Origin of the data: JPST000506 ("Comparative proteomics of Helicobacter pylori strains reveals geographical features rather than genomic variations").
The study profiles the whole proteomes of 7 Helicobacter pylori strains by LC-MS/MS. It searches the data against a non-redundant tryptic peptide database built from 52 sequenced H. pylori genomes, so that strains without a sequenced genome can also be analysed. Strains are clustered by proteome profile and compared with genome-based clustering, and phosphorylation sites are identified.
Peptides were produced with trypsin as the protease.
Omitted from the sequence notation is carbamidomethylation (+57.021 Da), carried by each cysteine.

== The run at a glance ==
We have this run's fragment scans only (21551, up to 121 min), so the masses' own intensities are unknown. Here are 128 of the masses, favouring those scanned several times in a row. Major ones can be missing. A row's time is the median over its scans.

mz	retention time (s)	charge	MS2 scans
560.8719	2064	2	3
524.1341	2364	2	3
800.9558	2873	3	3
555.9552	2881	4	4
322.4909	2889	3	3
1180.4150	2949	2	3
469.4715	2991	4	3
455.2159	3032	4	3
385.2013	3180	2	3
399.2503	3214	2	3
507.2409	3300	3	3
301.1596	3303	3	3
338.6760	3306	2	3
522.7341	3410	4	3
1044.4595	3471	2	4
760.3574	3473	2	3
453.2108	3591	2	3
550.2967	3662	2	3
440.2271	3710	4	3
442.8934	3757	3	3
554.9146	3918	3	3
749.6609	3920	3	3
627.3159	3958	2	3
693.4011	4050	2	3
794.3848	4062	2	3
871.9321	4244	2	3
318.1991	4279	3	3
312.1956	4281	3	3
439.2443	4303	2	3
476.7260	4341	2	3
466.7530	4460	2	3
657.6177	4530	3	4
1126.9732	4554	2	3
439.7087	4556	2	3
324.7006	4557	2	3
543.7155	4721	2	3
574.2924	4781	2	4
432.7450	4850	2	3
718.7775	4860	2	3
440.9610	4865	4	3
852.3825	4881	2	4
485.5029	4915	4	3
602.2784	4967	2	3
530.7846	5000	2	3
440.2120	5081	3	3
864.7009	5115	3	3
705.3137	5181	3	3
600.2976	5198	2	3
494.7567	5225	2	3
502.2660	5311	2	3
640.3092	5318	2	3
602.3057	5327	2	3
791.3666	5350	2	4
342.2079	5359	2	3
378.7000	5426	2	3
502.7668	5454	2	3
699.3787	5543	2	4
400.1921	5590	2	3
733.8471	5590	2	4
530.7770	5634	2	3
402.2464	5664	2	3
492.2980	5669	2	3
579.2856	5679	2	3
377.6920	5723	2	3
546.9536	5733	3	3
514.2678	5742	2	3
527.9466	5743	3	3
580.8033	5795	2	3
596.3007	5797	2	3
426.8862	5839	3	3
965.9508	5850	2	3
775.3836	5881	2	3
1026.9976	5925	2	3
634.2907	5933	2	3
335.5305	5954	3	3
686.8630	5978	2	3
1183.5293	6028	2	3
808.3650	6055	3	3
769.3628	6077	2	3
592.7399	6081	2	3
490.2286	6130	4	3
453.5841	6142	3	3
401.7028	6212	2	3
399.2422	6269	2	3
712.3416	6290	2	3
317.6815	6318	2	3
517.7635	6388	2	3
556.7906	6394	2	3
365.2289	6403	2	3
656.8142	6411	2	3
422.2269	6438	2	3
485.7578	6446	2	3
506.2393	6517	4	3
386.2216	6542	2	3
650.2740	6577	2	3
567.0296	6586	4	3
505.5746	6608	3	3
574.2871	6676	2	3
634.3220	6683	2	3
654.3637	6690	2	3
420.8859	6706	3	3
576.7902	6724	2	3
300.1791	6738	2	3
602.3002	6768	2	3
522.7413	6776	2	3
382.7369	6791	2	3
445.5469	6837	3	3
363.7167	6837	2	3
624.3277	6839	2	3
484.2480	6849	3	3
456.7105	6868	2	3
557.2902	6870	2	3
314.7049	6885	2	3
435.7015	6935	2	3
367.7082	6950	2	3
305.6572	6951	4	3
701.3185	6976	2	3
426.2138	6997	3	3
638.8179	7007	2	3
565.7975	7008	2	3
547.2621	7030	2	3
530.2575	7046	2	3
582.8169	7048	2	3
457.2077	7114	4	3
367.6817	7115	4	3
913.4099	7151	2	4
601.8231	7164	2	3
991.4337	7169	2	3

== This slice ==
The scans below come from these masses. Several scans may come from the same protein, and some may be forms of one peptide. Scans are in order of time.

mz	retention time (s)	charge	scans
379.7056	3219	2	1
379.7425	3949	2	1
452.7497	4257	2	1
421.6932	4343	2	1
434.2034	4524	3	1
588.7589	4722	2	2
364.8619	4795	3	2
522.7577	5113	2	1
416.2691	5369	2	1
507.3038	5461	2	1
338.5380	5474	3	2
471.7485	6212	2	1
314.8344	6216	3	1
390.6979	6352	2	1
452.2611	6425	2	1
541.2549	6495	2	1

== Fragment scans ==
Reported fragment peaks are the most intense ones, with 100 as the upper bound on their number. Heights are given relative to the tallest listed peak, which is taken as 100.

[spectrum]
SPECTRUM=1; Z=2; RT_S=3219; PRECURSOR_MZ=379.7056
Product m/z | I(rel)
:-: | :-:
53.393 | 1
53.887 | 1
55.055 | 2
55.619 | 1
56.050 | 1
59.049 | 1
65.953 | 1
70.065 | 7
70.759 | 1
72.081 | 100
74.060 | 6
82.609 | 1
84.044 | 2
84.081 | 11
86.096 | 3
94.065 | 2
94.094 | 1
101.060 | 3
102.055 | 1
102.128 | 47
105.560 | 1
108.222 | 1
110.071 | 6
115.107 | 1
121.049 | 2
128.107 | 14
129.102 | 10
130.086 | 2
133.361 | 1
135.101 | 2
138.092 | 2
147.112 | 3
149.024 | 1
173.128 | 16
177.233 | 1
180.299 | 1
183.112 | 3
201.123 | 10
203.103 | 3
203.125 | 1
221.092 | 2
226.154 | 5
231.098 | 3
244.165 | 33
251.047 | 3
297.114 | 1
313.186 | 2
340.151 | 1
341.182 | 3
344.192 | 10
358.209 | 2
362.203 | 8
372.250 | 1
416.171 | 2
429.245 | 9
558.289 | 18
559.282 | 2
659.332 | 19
Leading candidate: VTEANPK, 0.99
From: RNA-binding protein (EGM89_01780, A0AB74KNA1)
Interpreted peaks: P immonium = 70.065 | V immonium = 72.081 | T immonium = 74.060 | E-H2O immonium = 84.044 | K-NH3 immonium = 84.081 | E immonium = 102.055 | y1-H2O = 129.102 | y1-NH3 = 130.086 | y1 = 147.112 | a2 = 173.128 | b2-H2O = 183.112 | b2 = 201.123 | internal TE-CO = 203.103 | y2-H2O = 226.154 | internal TE = 231.098 | y2 = 244.165 | y3-NH3 = 341.182 | y3 = 358.209 | y4 = 429.245 | y5 = 558.289 | y6 = 659.332

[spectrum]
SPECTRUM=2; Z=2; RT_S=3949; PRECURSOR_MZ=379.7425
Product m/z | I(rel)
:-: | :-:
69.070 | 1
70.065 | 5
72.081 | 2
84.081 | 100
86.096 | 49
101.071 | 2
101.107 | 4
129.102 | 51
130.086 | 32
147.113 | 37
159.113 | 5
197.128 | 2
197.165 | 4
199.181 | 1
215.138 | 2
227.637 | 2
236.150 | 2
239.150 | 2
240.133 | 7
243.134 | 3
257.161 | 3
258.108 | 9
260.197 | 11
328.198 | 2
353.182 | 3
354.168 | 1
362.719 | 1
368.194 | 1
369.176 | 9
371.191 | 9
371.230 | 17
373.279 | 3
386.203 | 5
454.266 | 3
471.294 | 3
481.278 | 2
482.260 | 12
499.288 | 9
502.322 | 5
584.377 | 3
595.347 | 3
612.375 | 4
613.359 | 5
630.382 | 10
Leading candidate: KAGIEIK, 0.55; else something unlisted, 0.45
From: Uncharacterized protein (AA973_02840, A0A1A9H852), if the peptide is right
Interpreted peaks: K-NH3 immonium = 84.081 | L/I immonium = 86.096 | a1 = 101.107 | y1-H2O = 129.102 | y1-NH3 = 130.086 | y1 = 147.113 | internal IE-CO = 215.138 | b3-H2O = 239.150 | b3-NH3 = 240.133 | internal IE = 243.134 | b3 = 257.161 | y2 = 260.197 | internal AGIE = 371.191 | prec-NH3++ = 371.230 | a5 = 471.294 | b5-H2O = 481.278 | b5-NH3 = 482.260 | b5 = 499.288 | y4 = 502.322 | a6 = 584.377 | b6-NH3 = 595.347 | b6 = 612.375 | y6-NH3 = 613.359 | y6 = 630.382

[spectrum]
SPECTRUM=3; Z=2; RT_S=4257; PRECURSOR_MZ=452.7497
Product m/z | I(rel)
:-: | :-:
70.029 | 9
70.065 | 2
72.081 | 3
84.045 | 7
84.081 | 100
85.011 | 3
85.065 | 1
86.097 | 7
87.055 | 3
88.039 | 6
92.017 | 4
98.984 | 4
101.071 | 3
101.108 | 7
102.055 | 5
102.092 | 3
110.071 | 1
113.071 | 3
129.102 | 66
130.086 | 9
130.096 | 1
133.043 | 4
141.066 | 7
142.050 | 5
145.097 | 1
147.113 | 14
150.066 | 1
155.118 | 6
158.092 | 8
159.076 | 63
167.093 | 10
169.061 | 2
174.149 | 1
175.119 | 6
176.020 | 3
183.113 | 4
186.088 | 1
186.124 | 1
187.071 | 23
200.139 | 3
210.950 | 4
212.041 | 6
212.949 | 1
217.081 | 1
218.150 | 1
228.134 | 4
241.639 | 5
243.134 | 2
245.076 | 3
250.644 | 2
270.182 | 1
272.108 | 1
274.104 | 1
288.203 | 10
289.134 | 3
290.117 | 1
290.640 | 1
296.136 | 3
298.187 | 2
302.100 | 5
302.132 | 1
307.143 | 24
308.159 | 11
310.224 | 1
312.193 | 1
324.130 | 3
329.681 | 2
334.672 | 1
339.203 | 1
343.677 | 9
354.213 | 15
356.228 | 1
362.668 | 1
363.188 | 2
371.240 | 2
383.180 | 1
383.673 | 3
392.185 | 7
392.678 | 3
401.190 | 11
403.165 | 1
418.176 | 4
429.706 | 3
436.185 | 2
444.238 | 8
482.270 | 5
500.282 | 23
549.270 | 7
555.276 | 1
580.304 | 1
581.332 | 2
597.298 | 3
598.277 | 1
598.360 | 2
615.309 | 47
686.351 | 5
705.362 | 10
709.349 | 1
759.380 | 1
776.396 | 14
Leading candidate: KAGVLECK, 0.99
From: Type III pantothenate kinase (coaX, A0A7K1P2I3)
Interpreted peaks: V immonium = 72.081 | E-H2O immonium = 84.045 | K-NH3 immonium = 84.081 | L/I immonium = 86.097 | a1 = 101.108 | E immonium = 102.055 | y1-H2O = 129.102 | y1-NH3 = 130.086 | C(cam) immonium = 133.043 | y1 = 147.113 | b2-NH3 = 183.113 | b2 = 200.139 | y2-H2O = 289.134 | y2-NH3 = 290.117 | y2 = 307.143 | b4-NH3 = 339.203 | b4 = 356.228 | y3-H2O = 418.176 | y3 = 436.185 | prec-NH3++ = 444.238 | y4 = 549.270 | b6-NH3 = 581.332 | b6 = 598.360 | y6 = 705.362 | y7 = 776.396

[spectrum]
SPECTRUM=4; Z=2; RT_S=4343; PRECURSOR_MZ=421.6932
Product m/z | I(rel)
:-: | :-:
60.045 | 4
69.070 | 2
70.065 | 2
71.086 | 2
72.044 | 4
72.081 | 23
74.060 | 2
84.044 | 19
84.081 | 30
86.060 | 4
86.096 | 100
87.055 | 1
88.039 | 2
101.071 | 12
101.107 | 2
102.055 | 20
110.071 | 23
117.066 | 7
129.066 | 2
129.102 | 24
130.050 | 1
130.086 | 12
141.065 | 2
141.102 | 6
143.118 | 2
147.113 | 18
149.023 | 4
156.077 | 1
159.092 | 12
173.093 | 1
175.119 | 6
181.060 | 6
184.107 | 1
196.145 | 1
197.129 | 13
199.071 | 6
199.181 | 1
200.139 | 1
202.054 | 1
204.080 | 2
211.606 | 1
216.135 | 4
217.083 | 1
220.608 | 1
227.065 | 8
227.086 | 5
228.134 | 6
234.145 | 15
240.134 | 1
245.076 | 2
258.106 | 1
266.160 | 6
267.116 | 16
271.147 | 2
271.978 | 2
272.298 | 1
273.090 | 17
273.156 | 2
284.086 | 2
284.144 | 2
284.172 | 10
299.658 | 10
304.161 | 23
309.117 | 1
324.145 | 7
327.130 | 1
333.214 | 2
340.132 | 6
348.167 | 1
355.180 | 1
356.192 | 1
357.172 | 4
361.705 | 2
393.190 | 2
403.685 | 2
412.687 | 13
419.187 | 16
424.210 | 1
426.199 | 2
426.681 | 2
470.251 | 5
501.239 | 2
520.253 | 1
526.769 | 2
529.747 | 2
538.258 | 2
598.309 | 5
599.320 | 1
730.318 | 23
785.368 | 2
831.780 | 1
Leading candidate: EDGAWHK, 0.95
From: DUF4065 domain-containing protein (EGM89_04115, A0AB74KS72)
Interpreted peaks: E-H2O immonium = 84.044 | K-NH3 immonium = 84.081 | D immonium = 88.039 | K immonium = 101.107 | a1 = 102.055 | H immonium = 110.071 | y1-H2O = 129.102 | y1-NH3 = 130.086 | y1 = 147.113 | W immonium = 159.092 | a2 = 217.083 | b2-H2O = 227.065 | b2 = 245.076 | y2-H2O = 266.160 | y4++ = 271.147 | b3-H2O = 284.086 | y2 = 284.172 | y5++ = 299.658 | y6-H2O++ = 348.167 | y6++ = 357.172 | prec-H2O++ = 412.687 | y3 = 470.251 | y5 = 598.309

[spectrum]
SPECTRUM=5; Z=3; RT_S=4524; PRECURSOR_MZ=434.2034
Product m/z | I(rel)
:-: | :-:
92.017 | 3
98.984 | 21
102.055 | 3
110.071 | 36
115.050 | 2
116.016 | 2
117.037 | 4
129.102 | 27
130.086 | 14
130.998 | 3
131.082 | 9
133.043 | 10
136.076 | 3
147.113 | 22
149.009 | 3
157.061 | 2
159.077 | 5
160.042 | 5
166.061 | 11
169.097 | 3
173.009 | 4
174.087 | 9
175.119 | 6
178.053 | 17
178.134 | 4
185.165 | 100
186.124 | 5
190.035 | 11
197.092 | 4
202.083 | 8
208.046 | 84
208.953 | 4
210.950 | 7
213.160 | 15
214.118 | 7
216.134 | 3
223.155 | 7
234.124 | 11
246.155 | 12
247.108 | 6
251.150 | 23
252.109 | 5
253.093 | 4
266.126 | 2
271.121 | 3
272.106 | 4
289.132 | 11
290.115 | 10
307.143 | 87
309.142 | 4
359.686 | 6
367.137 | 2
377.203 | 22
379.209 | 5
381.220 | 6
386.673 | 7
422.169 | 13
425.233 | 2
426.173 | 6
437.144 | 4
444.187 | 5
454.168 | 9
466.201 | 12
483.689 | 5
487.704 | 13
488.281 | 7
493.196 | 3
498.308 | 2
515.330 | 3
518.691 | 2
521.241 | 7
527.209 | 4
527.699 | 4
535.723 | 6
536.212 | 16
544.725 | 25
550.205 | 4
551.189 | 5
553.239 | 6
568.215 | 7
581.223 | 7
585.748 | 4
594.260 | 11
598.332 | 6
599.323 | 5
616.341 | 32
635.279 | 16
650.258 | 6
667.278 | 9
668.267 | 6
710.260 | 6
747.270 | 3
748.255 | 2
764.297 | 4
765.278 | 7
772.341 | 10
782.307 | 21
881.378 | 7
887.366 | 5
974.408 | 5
Leading candidate: LVNSDHNVDCK, 0.99
From: PhnA (phnA, O50577)
Interpreted peaks: H immonium = 110.071 | y1-H2O = 129.102 | y1-NH3 = 130.086 | C(cam) immonium = 133.043 | y1 = 147.113 | internal NS-CO = 174.087 | a2 = 185.165 | internal VN-CO = 186.124 | internal NS = 202.083 | b2 = 213.160 | internal VN = 214.118 | internal HN = 252.109 | internal DH = 253.093 | y2-H2O = 289.132 | y2-NH3 = 290.115 | y2 = 307.143 | y5-H2O++ = 309.142 | internal DHN = 367.137 | y6++ = 386.673 | y3 = 422.169 | y7++ = 444.187 | internal NSDH = 454.168 | internal DHNV = 466.201 | y8++ = 487.704 | y4 = 521.241 | y9-H2O++ = 535.723 | y9-NH3++ = 536.212 | y9++ = 544.725 | y10-NH3++ = 585.748 | y10++ = 594.260 | y5 = 635.279 | y6 = 772.341 | y7 = 887.366 | y8 = 974.408

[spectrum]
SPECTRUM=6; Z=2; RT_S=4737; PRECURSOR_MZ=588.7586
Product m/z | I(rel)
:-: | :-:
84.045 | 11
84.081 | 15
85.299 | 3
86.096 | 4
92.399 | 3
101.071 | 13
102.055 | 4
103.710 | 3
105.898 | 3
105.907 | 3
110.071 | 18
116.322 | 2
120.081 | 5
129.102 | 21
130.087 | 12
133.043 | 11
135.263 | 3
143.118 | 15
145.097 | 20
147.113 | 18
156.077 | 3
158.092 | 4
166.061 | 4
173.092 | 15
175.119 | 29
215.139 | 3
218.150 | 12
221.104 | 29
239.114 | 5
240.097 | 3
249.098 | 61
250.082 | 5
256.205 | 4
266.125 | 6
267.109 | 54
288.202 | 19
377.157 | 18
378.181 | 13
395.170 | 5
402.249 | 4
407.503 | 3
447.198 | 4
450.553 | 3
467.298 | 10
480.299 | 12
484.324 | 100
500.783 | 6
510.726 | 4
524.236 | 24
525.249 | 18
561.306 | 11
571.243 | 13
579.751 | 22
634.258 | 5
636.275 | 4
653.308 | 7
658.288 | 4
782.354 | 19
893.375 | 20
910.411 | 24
Leading candidate: EHQEQFCAK, 0.99
From: Alcohol dehydrogenase (BIZ48_05780, A0A1Q9J8M6)
Interpreted peaks: E-H2O immonium = 84.045 | K-NH3 immonium = 84.081 | Q immonium = 101.071 | a1 = 102.055 | H immonium = 110.071 | F immonium = 120.081 | y1-H2O = 129.102 | y1-NH3 = 130.087 | C(cam) immonium = 133.043 | y1 = 147.113 | y2 = 218.150 | a2 = 239.114 | b2-H2O = 249.098 | internal HQ = 266.125 | b2 = 267.109 | b3-H2O = 377.157 | y3 = 378.181 | b3 = 395.170 | y7-NH3++ = 447.198 | y8++ = 524.236 | y4 = 525.249 | prec-H2O++ = 579.751 | b5-H2O = 634.258 | y5-NH3 = 636.275 | y5 = 653.308 | y6 = 782.354 | y7-NH3 = 893.375 | y7 = 910.411

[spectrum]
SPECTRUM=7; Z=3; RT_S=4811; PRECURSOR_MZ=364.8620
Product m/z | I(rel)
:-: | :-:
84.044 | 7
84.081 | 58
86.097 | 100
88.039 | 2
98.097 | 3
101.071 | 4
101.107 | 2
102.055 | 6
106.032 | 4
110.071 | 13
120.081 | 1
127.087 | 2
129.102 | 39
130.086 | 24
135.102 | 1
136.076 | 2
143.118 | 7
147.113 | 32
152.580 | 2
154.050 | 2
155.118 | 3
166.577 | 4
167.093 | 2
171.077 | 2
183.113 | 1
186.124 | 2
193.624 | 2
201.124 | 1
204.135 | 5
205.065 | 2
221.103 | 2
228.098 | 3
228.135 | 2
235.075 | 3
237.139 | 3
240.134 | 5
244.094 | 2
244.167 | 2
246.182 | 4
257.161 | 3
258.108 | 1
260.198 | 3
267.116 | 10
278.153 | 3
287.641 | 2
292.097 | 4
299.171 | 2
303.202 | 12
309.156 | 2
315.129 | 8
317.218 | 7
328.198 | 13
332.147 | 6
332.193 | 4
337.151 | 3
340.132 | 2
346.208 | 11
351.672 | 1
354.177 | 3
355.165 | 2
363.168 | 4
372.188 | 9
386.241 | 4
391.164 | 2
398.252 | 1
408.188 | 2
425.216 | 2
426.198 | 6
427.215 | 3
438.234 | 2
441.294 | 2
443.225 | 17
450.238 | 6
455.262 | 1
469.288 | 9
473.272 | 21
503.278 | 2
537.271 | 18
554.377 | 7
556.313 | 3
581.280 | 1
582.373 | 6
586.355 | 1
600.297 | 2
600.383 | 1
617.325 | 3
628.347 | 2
Leading candidate: KQDALSM(ox)GVK, 0.99
From: Alcohol dehydrogenase (BIZ48_05780, A0A1Q9J8M6)
Interpreted peaks: Q-NH3 immonium = 84.044 | K-NH3 immonium = 84.081 | L/I immonium = 86.097 | D immonium = 88.039 | Q immonium = 101.071 | a1 = 101.107 | b2-H2O++ = 120.081 | y1-H2O = 129.102 | y1-NH3 = 130.086 | y1 = 147.113 | internal LS-H2O = 183.113 | internal LS = 201.124 | internal M(ox)G = 205.065 | internal SM(ox) = 235.075 | b2-NH3 = 240.134 | internal QD = 244.094 | y2 = 246.182 | b2 = 257.161 | internal SM(ox)G = 292.097 | y3 = 303.202 | internal QDA = 315.129 | b3-H2O = 354.177 | b3-NH3 = 355.165 | b3 = 372.188 | y4-CH4SO = 386.241 | internal SM(ox)GV = 391.164 | b4-H2O = 425.216 | b4-NH3 = 426.198 | b4 = 443.225 | y4 = 450.238 | y5-CH4SO = 473.272 | y5 = 537.271 | b5 = 556.313 | y6-CH4SO = 586.355

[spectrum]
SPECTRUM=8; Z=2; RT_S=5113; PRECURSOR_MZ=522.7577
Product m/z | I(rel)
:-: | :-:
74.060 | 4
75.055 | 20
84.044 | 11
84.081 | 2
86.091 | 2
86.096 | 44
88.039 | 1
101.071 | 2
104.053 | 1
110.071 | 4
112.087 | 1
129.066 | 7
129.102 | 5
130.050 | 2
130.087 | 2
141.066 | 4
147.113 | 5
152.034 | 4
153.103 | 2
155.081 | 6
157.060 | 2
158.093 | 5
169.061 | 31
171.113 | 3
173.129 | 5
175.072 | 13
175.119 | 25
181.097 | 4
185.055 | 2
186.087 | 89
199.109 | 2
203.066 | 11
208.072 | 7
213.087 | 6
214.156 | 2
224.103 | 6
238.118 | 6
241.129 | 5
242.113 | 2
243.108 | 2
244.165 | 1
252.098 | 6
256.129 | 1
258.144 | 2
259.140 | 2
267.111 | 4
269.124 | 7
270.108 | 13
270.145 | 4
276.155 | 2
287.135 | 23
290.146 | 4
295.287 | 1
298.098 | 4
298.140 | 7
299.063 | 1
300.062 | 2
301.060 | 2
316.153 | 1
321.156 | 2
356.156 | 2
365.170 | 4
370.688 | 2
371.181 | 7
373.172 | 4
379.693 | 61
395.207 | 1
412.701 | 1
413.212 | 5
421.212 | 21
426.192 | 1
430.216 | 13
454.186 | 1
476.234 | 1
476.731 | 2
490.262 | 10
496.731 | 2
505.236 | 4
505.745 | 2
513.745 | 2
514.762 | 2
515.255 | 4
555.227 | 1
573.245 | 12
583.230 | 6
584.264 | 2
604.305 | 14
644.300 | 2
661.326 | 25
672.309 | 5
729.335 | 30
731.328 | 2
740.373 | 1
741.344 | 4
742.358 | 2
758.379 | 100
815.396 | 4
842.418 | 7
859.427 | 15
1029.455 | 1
Leading candidate: GQTPGNSIDR, 0.99
From: HNH endonuclease (ECC12_05185, A0A438PSP5)
Interpreted peaks: T immonium = 74.060 | Q-NH3 immonium = 84.044 | L/I immonium = 86.096 | D immonium = 88.039 | Q immonium = 101.071 | R-NH3 immonium = 112.087 | internal PG = 155.081 | a2 = 158.093 | b2-NH3 = 169.061 | internal TP-CO = 171.113 | y1 = 175.119 | internal TP-H2O = 181.097 | b2 = 186.087 | internal TP = 199.109 | internal TPG-H2O = 238.118 | internal TPG = 256.129 | a3 = 259.140 | b3-H2O = 269.124 | b3-NH3 = 270.108 | b3 = 287.135 | y2 = 290.146 | internal SID-H2O = 298.140 | internal SID = 316.153 | internal PGNS = 356.156 | y7-H2O++ = 370.688 | y7-NH3++ = 371.181 | y7++ = 379.693 | y8-H2O++ = 421.212 | y8++ = 430.216 | y4 = 490.262 | internal PGNSID = 584.264 | y5 = 604.305 | y6-NH3 = 644.300 | y6 = 661.326 | y7-H2O = 740.373 | y7 = 758.379 | y8 = 859.427

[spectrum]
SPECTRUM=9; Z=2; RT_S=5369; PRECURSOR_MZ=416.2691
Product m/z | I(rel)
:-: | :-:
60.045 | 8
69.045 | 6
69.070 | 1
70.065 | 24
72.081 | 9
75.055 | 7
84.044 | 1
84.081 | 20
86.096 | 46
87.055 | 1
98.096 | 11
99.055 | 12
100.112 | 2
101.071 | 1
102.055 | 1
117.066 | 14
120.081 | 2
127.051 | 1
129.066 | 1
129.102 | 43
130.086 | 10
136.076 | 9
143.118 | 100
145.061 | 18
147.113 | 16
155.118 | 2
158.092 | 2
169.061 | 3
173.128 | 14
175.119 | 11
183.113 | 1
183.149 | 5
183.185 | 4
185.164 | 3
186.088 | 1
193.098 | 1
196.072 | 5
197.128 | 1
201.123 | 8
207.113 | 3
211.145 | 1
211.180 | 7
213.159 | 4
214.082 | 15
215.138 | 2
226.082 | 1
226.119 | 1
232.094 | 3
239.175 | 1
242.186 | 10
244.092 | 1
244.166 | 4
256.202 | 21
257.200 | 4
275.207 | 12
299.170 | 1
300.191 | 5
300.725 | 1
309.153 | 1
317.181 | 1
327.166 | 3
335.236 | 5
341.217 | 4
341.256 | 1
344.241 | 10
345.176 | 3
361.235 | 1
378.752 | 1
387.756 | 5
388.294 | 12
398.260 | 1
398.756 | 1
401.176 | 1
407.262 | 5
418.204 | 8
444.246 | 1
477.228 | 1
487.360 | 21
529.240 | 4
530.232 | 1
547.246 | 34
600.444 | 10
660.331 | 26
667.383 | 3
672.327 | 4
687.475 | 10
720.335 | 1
Leading candidate: GSSLVLKK, 0.99
From: PhnA (phnA, O50577)
Interpreted peaks: S immonium = 60.045 | V immonium = 72.081 | K-NH3 immonium = 84.081 | L/I immonium = 86.096 | a2 = 117.066 | b2-H2O = 127.051 | y1-H2O = 129.102 | y1-NH3 = 130.086 | b2 = 145.061 | y1 = 147.113 | b3-H2O = 214.082 | b3 = 232.094 | y2 = 275.207 | internal SLV = 300.191 | y5++ = 300.725 | a4 = 317.181 | b4-H2O = 327.166 | y6-H2O++ = 335.236 | internal VLK = 341.256 | y6++ = 344.241 | b4 = 345.176 | y7-H2O++ = 378.752 | y7++ = 387.756 | y3 = 388.294 | prec-H2O++ = 407.262 | b5 = 444.246 | y4 = 487.360 | y5 = 600.444 | y6 = 687.475

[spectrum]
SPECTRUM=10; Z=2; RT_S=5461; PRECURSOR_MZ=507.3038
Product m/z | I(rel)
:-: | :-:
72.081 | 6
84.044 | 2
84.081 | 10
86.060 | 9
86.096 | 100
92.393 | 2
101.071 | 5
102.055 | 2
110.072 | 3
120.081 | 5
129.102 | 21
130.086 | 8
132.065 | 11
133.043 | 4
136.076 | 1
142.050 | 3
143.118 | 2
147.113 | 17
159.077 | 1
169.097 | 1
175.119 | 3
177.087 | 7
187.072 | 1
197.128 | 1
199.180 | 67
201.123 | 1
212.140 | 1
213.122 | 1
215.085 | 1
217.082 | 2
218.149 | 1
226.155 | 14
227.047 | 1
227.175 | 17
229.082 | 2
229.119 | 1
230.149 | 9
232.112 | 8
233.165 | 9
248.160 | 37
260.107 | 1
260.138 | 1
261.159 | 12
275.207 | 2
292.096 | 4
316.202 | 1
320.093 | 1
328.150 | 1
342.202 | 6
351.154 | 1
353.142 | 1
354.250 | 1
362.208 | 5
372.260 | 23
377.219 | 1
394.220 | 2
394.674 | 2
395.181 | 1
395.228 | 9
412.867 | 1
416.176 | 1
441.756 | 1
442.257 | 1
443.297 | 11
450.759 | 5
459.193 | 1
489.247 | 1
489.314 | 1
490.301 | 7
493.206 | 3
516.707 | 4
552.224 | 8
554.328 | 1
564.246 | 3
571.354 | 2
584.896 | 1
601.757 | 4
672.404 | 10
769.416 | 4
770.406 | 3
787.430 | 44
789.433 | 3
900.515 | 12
Leading candidate: LLDTQAPKK, 0.99
From: DEAD-box ATP-dependent RNA helicase RhpA (rhpA, O25029)
Interpreted peaks: Q-NH3 immonium = 84.044 | K-NH3 immonium = 84.081 | L/I immonium = 86.096 | Q immonium = 101.071 | y1-H2O = 129.102 | y1-NH3 = 130.086 | y1 = 147.113 | internal AP = 169.097 | a2 = 199.180 | internal LD-CO = 201.123 | internal DT = 217.082 | internal PK = 226.155 | b2 = 227.175 | internal LD = 229.119 | y2 = 275.207 | b3 = 342.202 | y3-H2O = 354.250 | y3 = 372.260 | y7++ = 394.220 | internal DTQA = 416.176 | y8-H2O++ = 441.756 | y8-H2O++ isotope = 442.257 | y4 = 443.297 | y8++ = 450.759 | y5-NH3 = 554.328 | y5 = 571.354 | y6 = 672.404 | y7-H2O = 769.416 | y7-NH3 = 770.406 | y7 = 787.430 | y8 = 900.515

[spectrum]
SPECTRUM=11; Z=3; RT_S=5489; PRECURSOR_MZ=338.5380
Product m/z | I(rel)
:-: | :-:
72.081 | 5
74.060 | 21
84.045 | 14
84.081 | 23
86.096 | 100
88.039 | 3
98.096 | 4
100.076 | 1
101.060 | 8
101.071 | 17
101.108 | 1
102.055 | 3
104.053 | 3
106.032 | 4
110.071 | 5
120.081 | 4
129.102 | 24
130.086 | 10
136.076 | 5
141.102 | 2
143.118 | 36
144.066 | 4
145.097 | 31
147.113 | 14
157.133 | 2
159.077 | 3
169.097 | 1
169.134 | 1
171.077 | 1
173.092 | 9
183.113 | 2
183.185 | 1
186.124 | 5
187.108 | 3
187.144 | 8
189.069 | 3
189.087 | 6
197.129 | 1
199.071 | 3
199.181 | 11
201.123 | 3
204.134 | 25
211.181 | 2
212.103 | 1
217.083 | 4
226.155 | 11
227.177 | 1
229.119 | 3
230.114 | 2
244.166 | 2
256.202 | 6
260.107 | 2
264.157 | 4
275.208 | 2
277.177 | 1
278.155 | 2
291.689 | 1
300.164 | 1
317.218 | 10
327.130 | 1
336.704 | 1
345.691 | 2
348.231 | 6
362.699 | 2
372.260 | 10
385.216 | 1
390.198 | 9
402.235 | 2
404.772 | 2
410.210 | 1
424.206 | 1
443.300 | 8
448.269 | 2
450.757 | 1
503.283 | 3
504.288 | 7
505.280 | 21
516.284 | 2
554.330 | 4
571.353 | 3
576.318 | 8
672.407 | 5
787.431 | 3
Same neutral mass as scan 10, in a different charge state and at about the same time. The peaks in common include scan 10's y1, y2, y3, y4, y5, y6, y7 and y8++.
Leading candidate: LLDTQAPKK, 0.99
From: DEAD-box ATP-dependent RNA helicase RhpA (rhpA, O25029)
Interpreted peaks: y1++ = 74.060 | Q-NH3 immonium = 84.045 | K-NH3 immonium = 84.081 | L/I immonium = 86.096 | D immonium = 88.039 | Q immonium = 101.071 | K immonium = 101.108 | y1-H2O = 129.102 | y1-NH3 = 130.086 | y1 = 147.113 | a2 = 199.181 | b2 = 227.177 | y2 = 275.208 | y6++ = 336.704 | y3 = 372.260 | y7-H2O++ = 385.216 | y4 = 443.300 | y8++ = 450.757 | y5-NH3 = 554.330 | y5 = 571.353 | y6 = 672.407 | y7 = 787.431

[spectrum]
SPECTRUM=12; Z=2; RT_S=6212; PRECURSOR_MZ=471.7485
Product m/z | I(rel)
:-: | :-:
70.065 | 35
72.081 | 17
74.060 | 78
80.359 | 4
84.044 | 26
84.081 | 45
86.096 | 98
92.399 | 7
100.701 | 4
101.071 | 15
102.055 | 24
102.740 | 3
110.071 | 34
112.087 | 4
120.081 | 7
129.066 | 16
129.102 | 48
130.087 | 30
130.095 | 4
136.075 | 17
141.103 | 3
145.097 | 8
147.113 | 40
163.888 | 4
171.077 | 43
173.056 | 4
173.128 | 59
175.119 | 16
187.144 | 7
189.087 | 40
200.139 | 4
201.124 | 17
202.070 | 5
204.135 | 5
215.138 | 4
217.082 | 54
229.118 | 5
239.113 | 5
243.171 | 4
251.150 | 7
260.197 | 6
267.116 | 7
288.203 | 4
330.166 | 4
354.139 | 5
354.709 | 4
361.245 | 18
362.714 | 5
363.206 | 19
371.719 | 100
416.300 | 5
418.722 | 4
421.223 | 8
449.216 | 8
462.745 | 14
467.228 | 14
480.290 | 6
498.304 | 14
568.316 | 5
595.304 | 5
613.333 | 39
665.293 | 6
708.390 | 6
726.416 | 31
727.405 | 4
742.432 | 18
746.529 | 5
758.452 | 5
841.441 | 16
Leading candidate: TDIDHTLK, 0.99
From: indole-3-glycerol-phosphate synthase (Q0Q6X2)
Interpreted peaks: a1 = 74.060 | K-NH3 immonium = 84.081 | L/I immonium = 86.096 | H immonium = 110.071 | y1-H2O = 129.102 | y1-NH3 = 130.087 | y1 = 147.113 | internal TL-CO = 187.144 | a2 = 189.087 | internal DI-CO = 201.124 | internal TL = 215.138 | b2 = 217.082 | internal DI = 229.118 | internal HT = 239.113 | y2-NH3 = 243.171 | y2 = 260.197 | b3 = 330.166 | internal DHT = 354.139 | y6-H2O++ = 354.709 | y3 = 361.245 | y7++ = 421.223 | prec-H2O++ = 462.745 | internal IDHT = 467.228 | y4-H2O = 480.290 | y4 = 498.304 | y5 = 613.333 | b6-H2O = 665.293 | y6 = 726.416 | y7 = 841.441

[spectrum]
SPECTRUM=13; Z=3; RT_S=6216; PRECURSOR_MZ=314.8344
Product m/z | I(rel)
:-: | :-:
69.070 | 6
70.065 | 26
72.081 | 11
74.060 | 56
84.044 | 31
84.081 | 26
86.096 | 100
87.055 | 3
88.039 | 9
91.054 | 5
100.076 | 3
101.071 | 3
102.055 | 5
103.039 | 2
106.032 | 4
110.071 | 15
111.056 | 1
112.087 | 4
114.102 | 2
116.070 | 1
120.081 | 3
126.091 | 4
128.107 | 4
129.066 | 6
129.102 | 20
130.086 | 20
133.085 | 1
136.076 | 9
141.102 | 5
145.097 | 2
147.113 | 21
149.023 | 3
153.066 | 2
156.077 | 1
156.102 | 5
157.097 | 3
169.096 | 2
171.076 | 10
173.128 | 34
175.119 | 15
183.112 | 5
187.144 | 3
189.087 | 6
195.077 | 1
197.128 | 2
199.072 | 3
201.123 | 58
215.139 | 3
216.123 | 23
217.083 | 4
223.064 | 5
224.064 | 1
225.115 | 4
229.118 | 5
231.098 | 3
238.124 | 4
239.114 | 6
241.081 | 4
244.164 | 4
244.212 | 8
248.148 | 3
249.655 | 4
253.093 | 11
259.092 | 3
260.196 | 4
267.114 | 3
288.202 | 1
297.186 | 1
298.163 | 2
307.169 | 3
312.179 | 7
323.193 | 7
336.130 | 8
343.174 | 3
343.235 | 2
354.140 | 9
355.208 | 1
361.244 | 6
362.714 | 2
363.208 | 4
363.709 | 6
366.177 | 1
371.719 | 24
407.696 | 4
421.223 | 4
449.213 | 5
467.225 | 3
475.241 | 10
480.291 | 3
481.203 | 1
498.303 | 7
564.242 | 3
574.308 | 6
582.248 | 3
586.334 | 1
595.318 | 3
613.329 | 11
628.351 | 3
Same neutral mass as scan 12, in a different charge state and at about the same time. The peaks in common include scan 12's b2, y1, y2, y3, y4, y5 and y7++.
Leading candidate: TDIDHTLK, 0.99
From: indole-3-glycerol-phosphate synthase (Q0Q6X2)
Interpreted peaks: y1++ = 74.060 | K-NH3 immonium = 84.081 | L/I immonium = 86.096 | D immonium = 88.039 | H immonium = 110.071 | y1-H2O = 129.102 | y1-NH3 = 130.086 | y1 = 147.113 | a2 = 189.087 | b2-H2O = 199.072 | b2 = 217.083 | y4++ = 249.655 | y2 = 260.196 | y5-H2O++ = 298.163 | y5++ = 307.169 | internal DHT-H2O = 336.130 | y3-H2O = 343.235 | internal DHT = 354.140 | y3 = 361.244 | y6++ = 363.709 | internal IDH = 366.177 | y7++ = 421.223 | internal IDHT = 467.225 | y4-H2O = 480.291 | internal DIDH = 481.203 | y4 = 498.303 | b5-H2O = 564.242 | b5 = 582.248 | y5-H2O = 595.318 | y5 = 613.329

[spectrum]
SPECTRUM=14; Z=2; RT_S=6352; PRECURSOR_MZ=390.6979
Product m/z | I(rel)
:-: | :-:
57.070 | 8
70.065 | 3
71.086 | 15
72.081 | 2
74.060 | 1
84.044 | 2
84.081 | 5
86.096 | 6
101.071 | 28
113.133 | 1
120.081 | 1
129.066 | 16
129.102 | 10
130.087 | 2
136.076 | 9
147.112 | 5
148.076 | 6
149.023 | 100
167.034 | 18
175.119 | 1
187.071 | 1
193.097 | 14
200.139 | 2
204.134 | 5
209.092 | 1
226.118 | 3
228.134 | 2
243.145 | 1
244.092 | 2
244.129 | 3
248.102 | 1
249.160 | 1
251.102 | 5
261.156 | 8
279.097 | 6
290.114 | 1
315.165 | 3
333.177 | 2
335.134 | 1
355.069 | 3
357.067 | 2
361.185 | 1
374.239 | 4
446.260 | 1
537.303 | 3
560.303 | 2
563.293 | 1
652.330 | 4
Leading candidate: GADYLNK, 0.98
From: Bifunctional protein HldE (hldE, O25529)
Interpreted peaks: K-NH3 immonium = 84.081 | L/I immonium = 86.096 | a2 = 101.071 | b2 = 129.066 | y1-H2O = 129.102 | y1-NH3 = 130.087 | Y immonium = 136.076 | y1 = 147.112 | y2-H2O = 243.145 | b3 = 244.092 | y2-NH3 = 244.129 | y2 = 261.156 | y3 = 374.239 | y4 = 537.303 | y5 = 652.330

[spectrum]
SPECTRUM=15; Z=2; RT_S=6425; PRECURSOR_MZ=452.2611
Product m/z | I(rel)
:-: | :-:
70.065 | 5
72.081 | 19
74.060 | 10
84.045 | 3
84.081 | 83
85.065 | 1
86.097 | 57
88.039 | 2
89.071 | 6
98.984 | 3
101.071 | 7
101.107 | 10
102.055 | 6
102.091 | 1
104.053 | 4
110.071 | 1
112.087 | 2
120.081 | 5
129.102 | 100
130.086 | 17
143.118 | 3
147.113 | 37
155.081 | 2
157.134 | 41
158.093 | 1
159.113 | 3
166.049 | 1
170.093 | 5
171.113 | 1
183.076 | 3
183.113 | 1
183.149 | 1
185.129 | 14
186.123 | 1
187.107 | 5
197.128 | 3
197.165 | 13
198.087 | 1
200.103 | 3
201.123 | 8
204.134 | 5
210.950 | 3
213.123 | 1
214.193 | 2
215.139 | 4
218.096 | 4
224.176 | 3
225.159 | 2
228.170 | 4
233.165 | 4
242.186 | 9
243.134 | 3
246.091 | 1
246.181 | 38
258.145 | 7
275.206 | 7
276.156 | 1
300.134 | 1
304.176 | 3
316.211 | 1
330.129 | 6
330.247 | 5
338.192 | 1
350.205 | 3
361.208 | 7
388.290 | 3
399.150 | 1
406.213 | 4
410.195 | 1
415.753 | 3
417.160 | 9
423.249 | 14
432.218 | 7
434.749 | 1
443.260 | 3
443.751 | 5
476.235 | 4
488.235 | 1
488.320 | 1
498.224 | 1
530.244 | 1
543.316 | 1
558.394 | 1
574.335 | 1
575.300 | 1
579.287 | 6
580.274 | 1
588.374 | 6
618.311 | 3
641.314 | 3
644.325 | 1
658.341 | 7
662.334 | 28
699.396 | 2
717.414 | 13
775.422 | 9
Leading candidate: KISVDDVK, 0.99
From: Chaperone protein ClpB (HGK51_00170, A0ABD7CA38)
Interpreted peaks: V immonium = 72.081 | K-NH3 immonium = 84.081 | L/I immonium = 86.097 | D immonium = 88.039 | a1 = 101.107 | y1-H2O = 129.102 | y1-NH3 = 130.086 | y1 = 147.113 | a2 = 214.193 | b2-H2O = 224.176 | b2-NH3 = 225.159 | y2-H2O = 228.170 | b2 = 242.186 | y2 = 246.181 | internal VDD = 330.129 | y3 = 361.208 | internal SVDD = 417.160 | prec-H2O++ = 443.260 | prec-NH3++ = 443.751 | y4 = 476.235 | b5 = 543.316 | y5 = 575.300 | b6-NH3 = 641.314 | y6-H2O = 644.325 | b6 = 658.341 | y6 = 662.334 | y7 = 775.422

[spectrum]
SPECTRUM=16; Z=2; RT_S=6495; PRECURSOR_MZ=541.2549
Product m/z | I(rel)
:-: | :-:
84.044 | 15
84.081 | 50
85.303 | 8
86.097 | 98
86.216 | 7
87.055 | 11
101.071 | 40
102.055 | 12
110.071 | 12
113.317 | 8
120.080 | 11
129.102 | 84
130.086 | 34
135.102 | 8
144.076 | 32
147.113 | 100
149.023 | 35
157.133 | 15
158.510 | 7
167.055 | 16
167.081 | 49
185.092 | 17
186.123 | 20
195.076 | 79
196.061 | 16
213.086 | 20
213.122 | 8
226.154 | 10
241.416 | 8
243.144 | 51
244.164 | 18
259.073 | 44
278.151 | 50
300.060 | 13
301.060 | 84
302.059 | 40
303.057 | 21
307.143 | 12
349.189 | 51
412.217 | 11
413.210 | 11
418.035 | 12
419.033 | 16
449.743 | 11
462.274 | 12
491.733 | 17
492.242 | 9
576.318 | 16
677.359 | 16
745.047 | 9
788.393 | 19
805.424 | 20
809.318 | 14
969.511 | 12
Leading candidate: EM(ox)QTNIAMK, 0.99
From: Large ribosomal subunit assembly factor BipA (bipA, O25225)
Interpreted peaks: E-H2O immonium = 84.044 | K-NH3 immonium = 84.081 | L/I immonium = 86.097 | N immonium = 87.055 | Q immonium = 101.071 | a1 = 102.055 | y1-H2O = 129.102 | y1-NH3 = 130.086 | y1 = 147.113 | b2-CH4SO = 213.086 | b2-H2O = 259.073 | y2 = 278.151 | y3 = 349.189 | y4 = 462.274 | y5 = 576.318 | y6 = 677.359 | y7-NH3 = 788.393 | y7 = 805.424

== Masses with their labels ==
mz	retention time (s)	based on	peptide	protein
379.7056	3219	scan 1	VTEANPK	RNA-binding protein (A0AB74KNA1)
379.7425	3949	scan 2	KAGIEIK (uncertain)	Uncharacterized protein (A0A1A9H852), if the peptide is right
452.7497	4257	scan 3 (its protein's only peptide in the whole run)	KAGVLECK	coaX (rests on one peptide)
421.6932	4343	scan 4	EDGAWHK	DUF4065 domain-containing protein (A0AB74KS72)
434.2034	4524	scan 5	LVNSDHNVDCK	phnA
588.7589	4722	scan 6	EHQEQFCAK	Alcohol dehydrogenase (A0A1Q9J8M6)
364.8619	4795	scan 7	KQDALSM(ox)GVK	Alcohol dehydrogenase (A0A1Q9J8M6)
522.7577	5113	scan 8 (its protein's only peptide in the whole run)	GQTPGNSIDR	HNH endonuclease (A0A438PSP5) (rests on one peptide)
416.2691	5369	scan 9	GSSLVLKK	phnA
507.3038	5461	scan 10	LLDTQAPKK	rhpA
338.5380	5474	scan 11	LLDTQAPKK	rhpA
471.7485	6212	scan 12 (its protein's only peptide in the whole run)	TDIDHTLK	indole-3-glycerol-phosphate synthase (Q0Q6X2) (rests on one peptide)
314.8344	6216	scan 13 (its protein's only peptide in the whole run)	TDIDHTLK	indole-3-glycerol-phosphate synthase (Q0Q6X2) (rests on one peptide)
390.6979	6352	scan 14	GADYLNK	hldE
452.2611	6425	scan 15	KISVDDVK	Chaperone protein ClpB (A0ABD7CA38)
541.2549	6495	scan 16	EM(ox)QTNIAMK	bipA

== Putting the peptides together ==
- Scans 5 and 9: 2 peptides of PhnA (phnA, O50577). These scans cover residues 67-74 and 83-93 of its 121 residues.
- Scans 6 and 7: 2 peptides of Alcohol dehydrogenase (BIZ48_05780, A0A1Q9J8M6). These scans cover residues 103-111 and 213-222 of its 348 residues.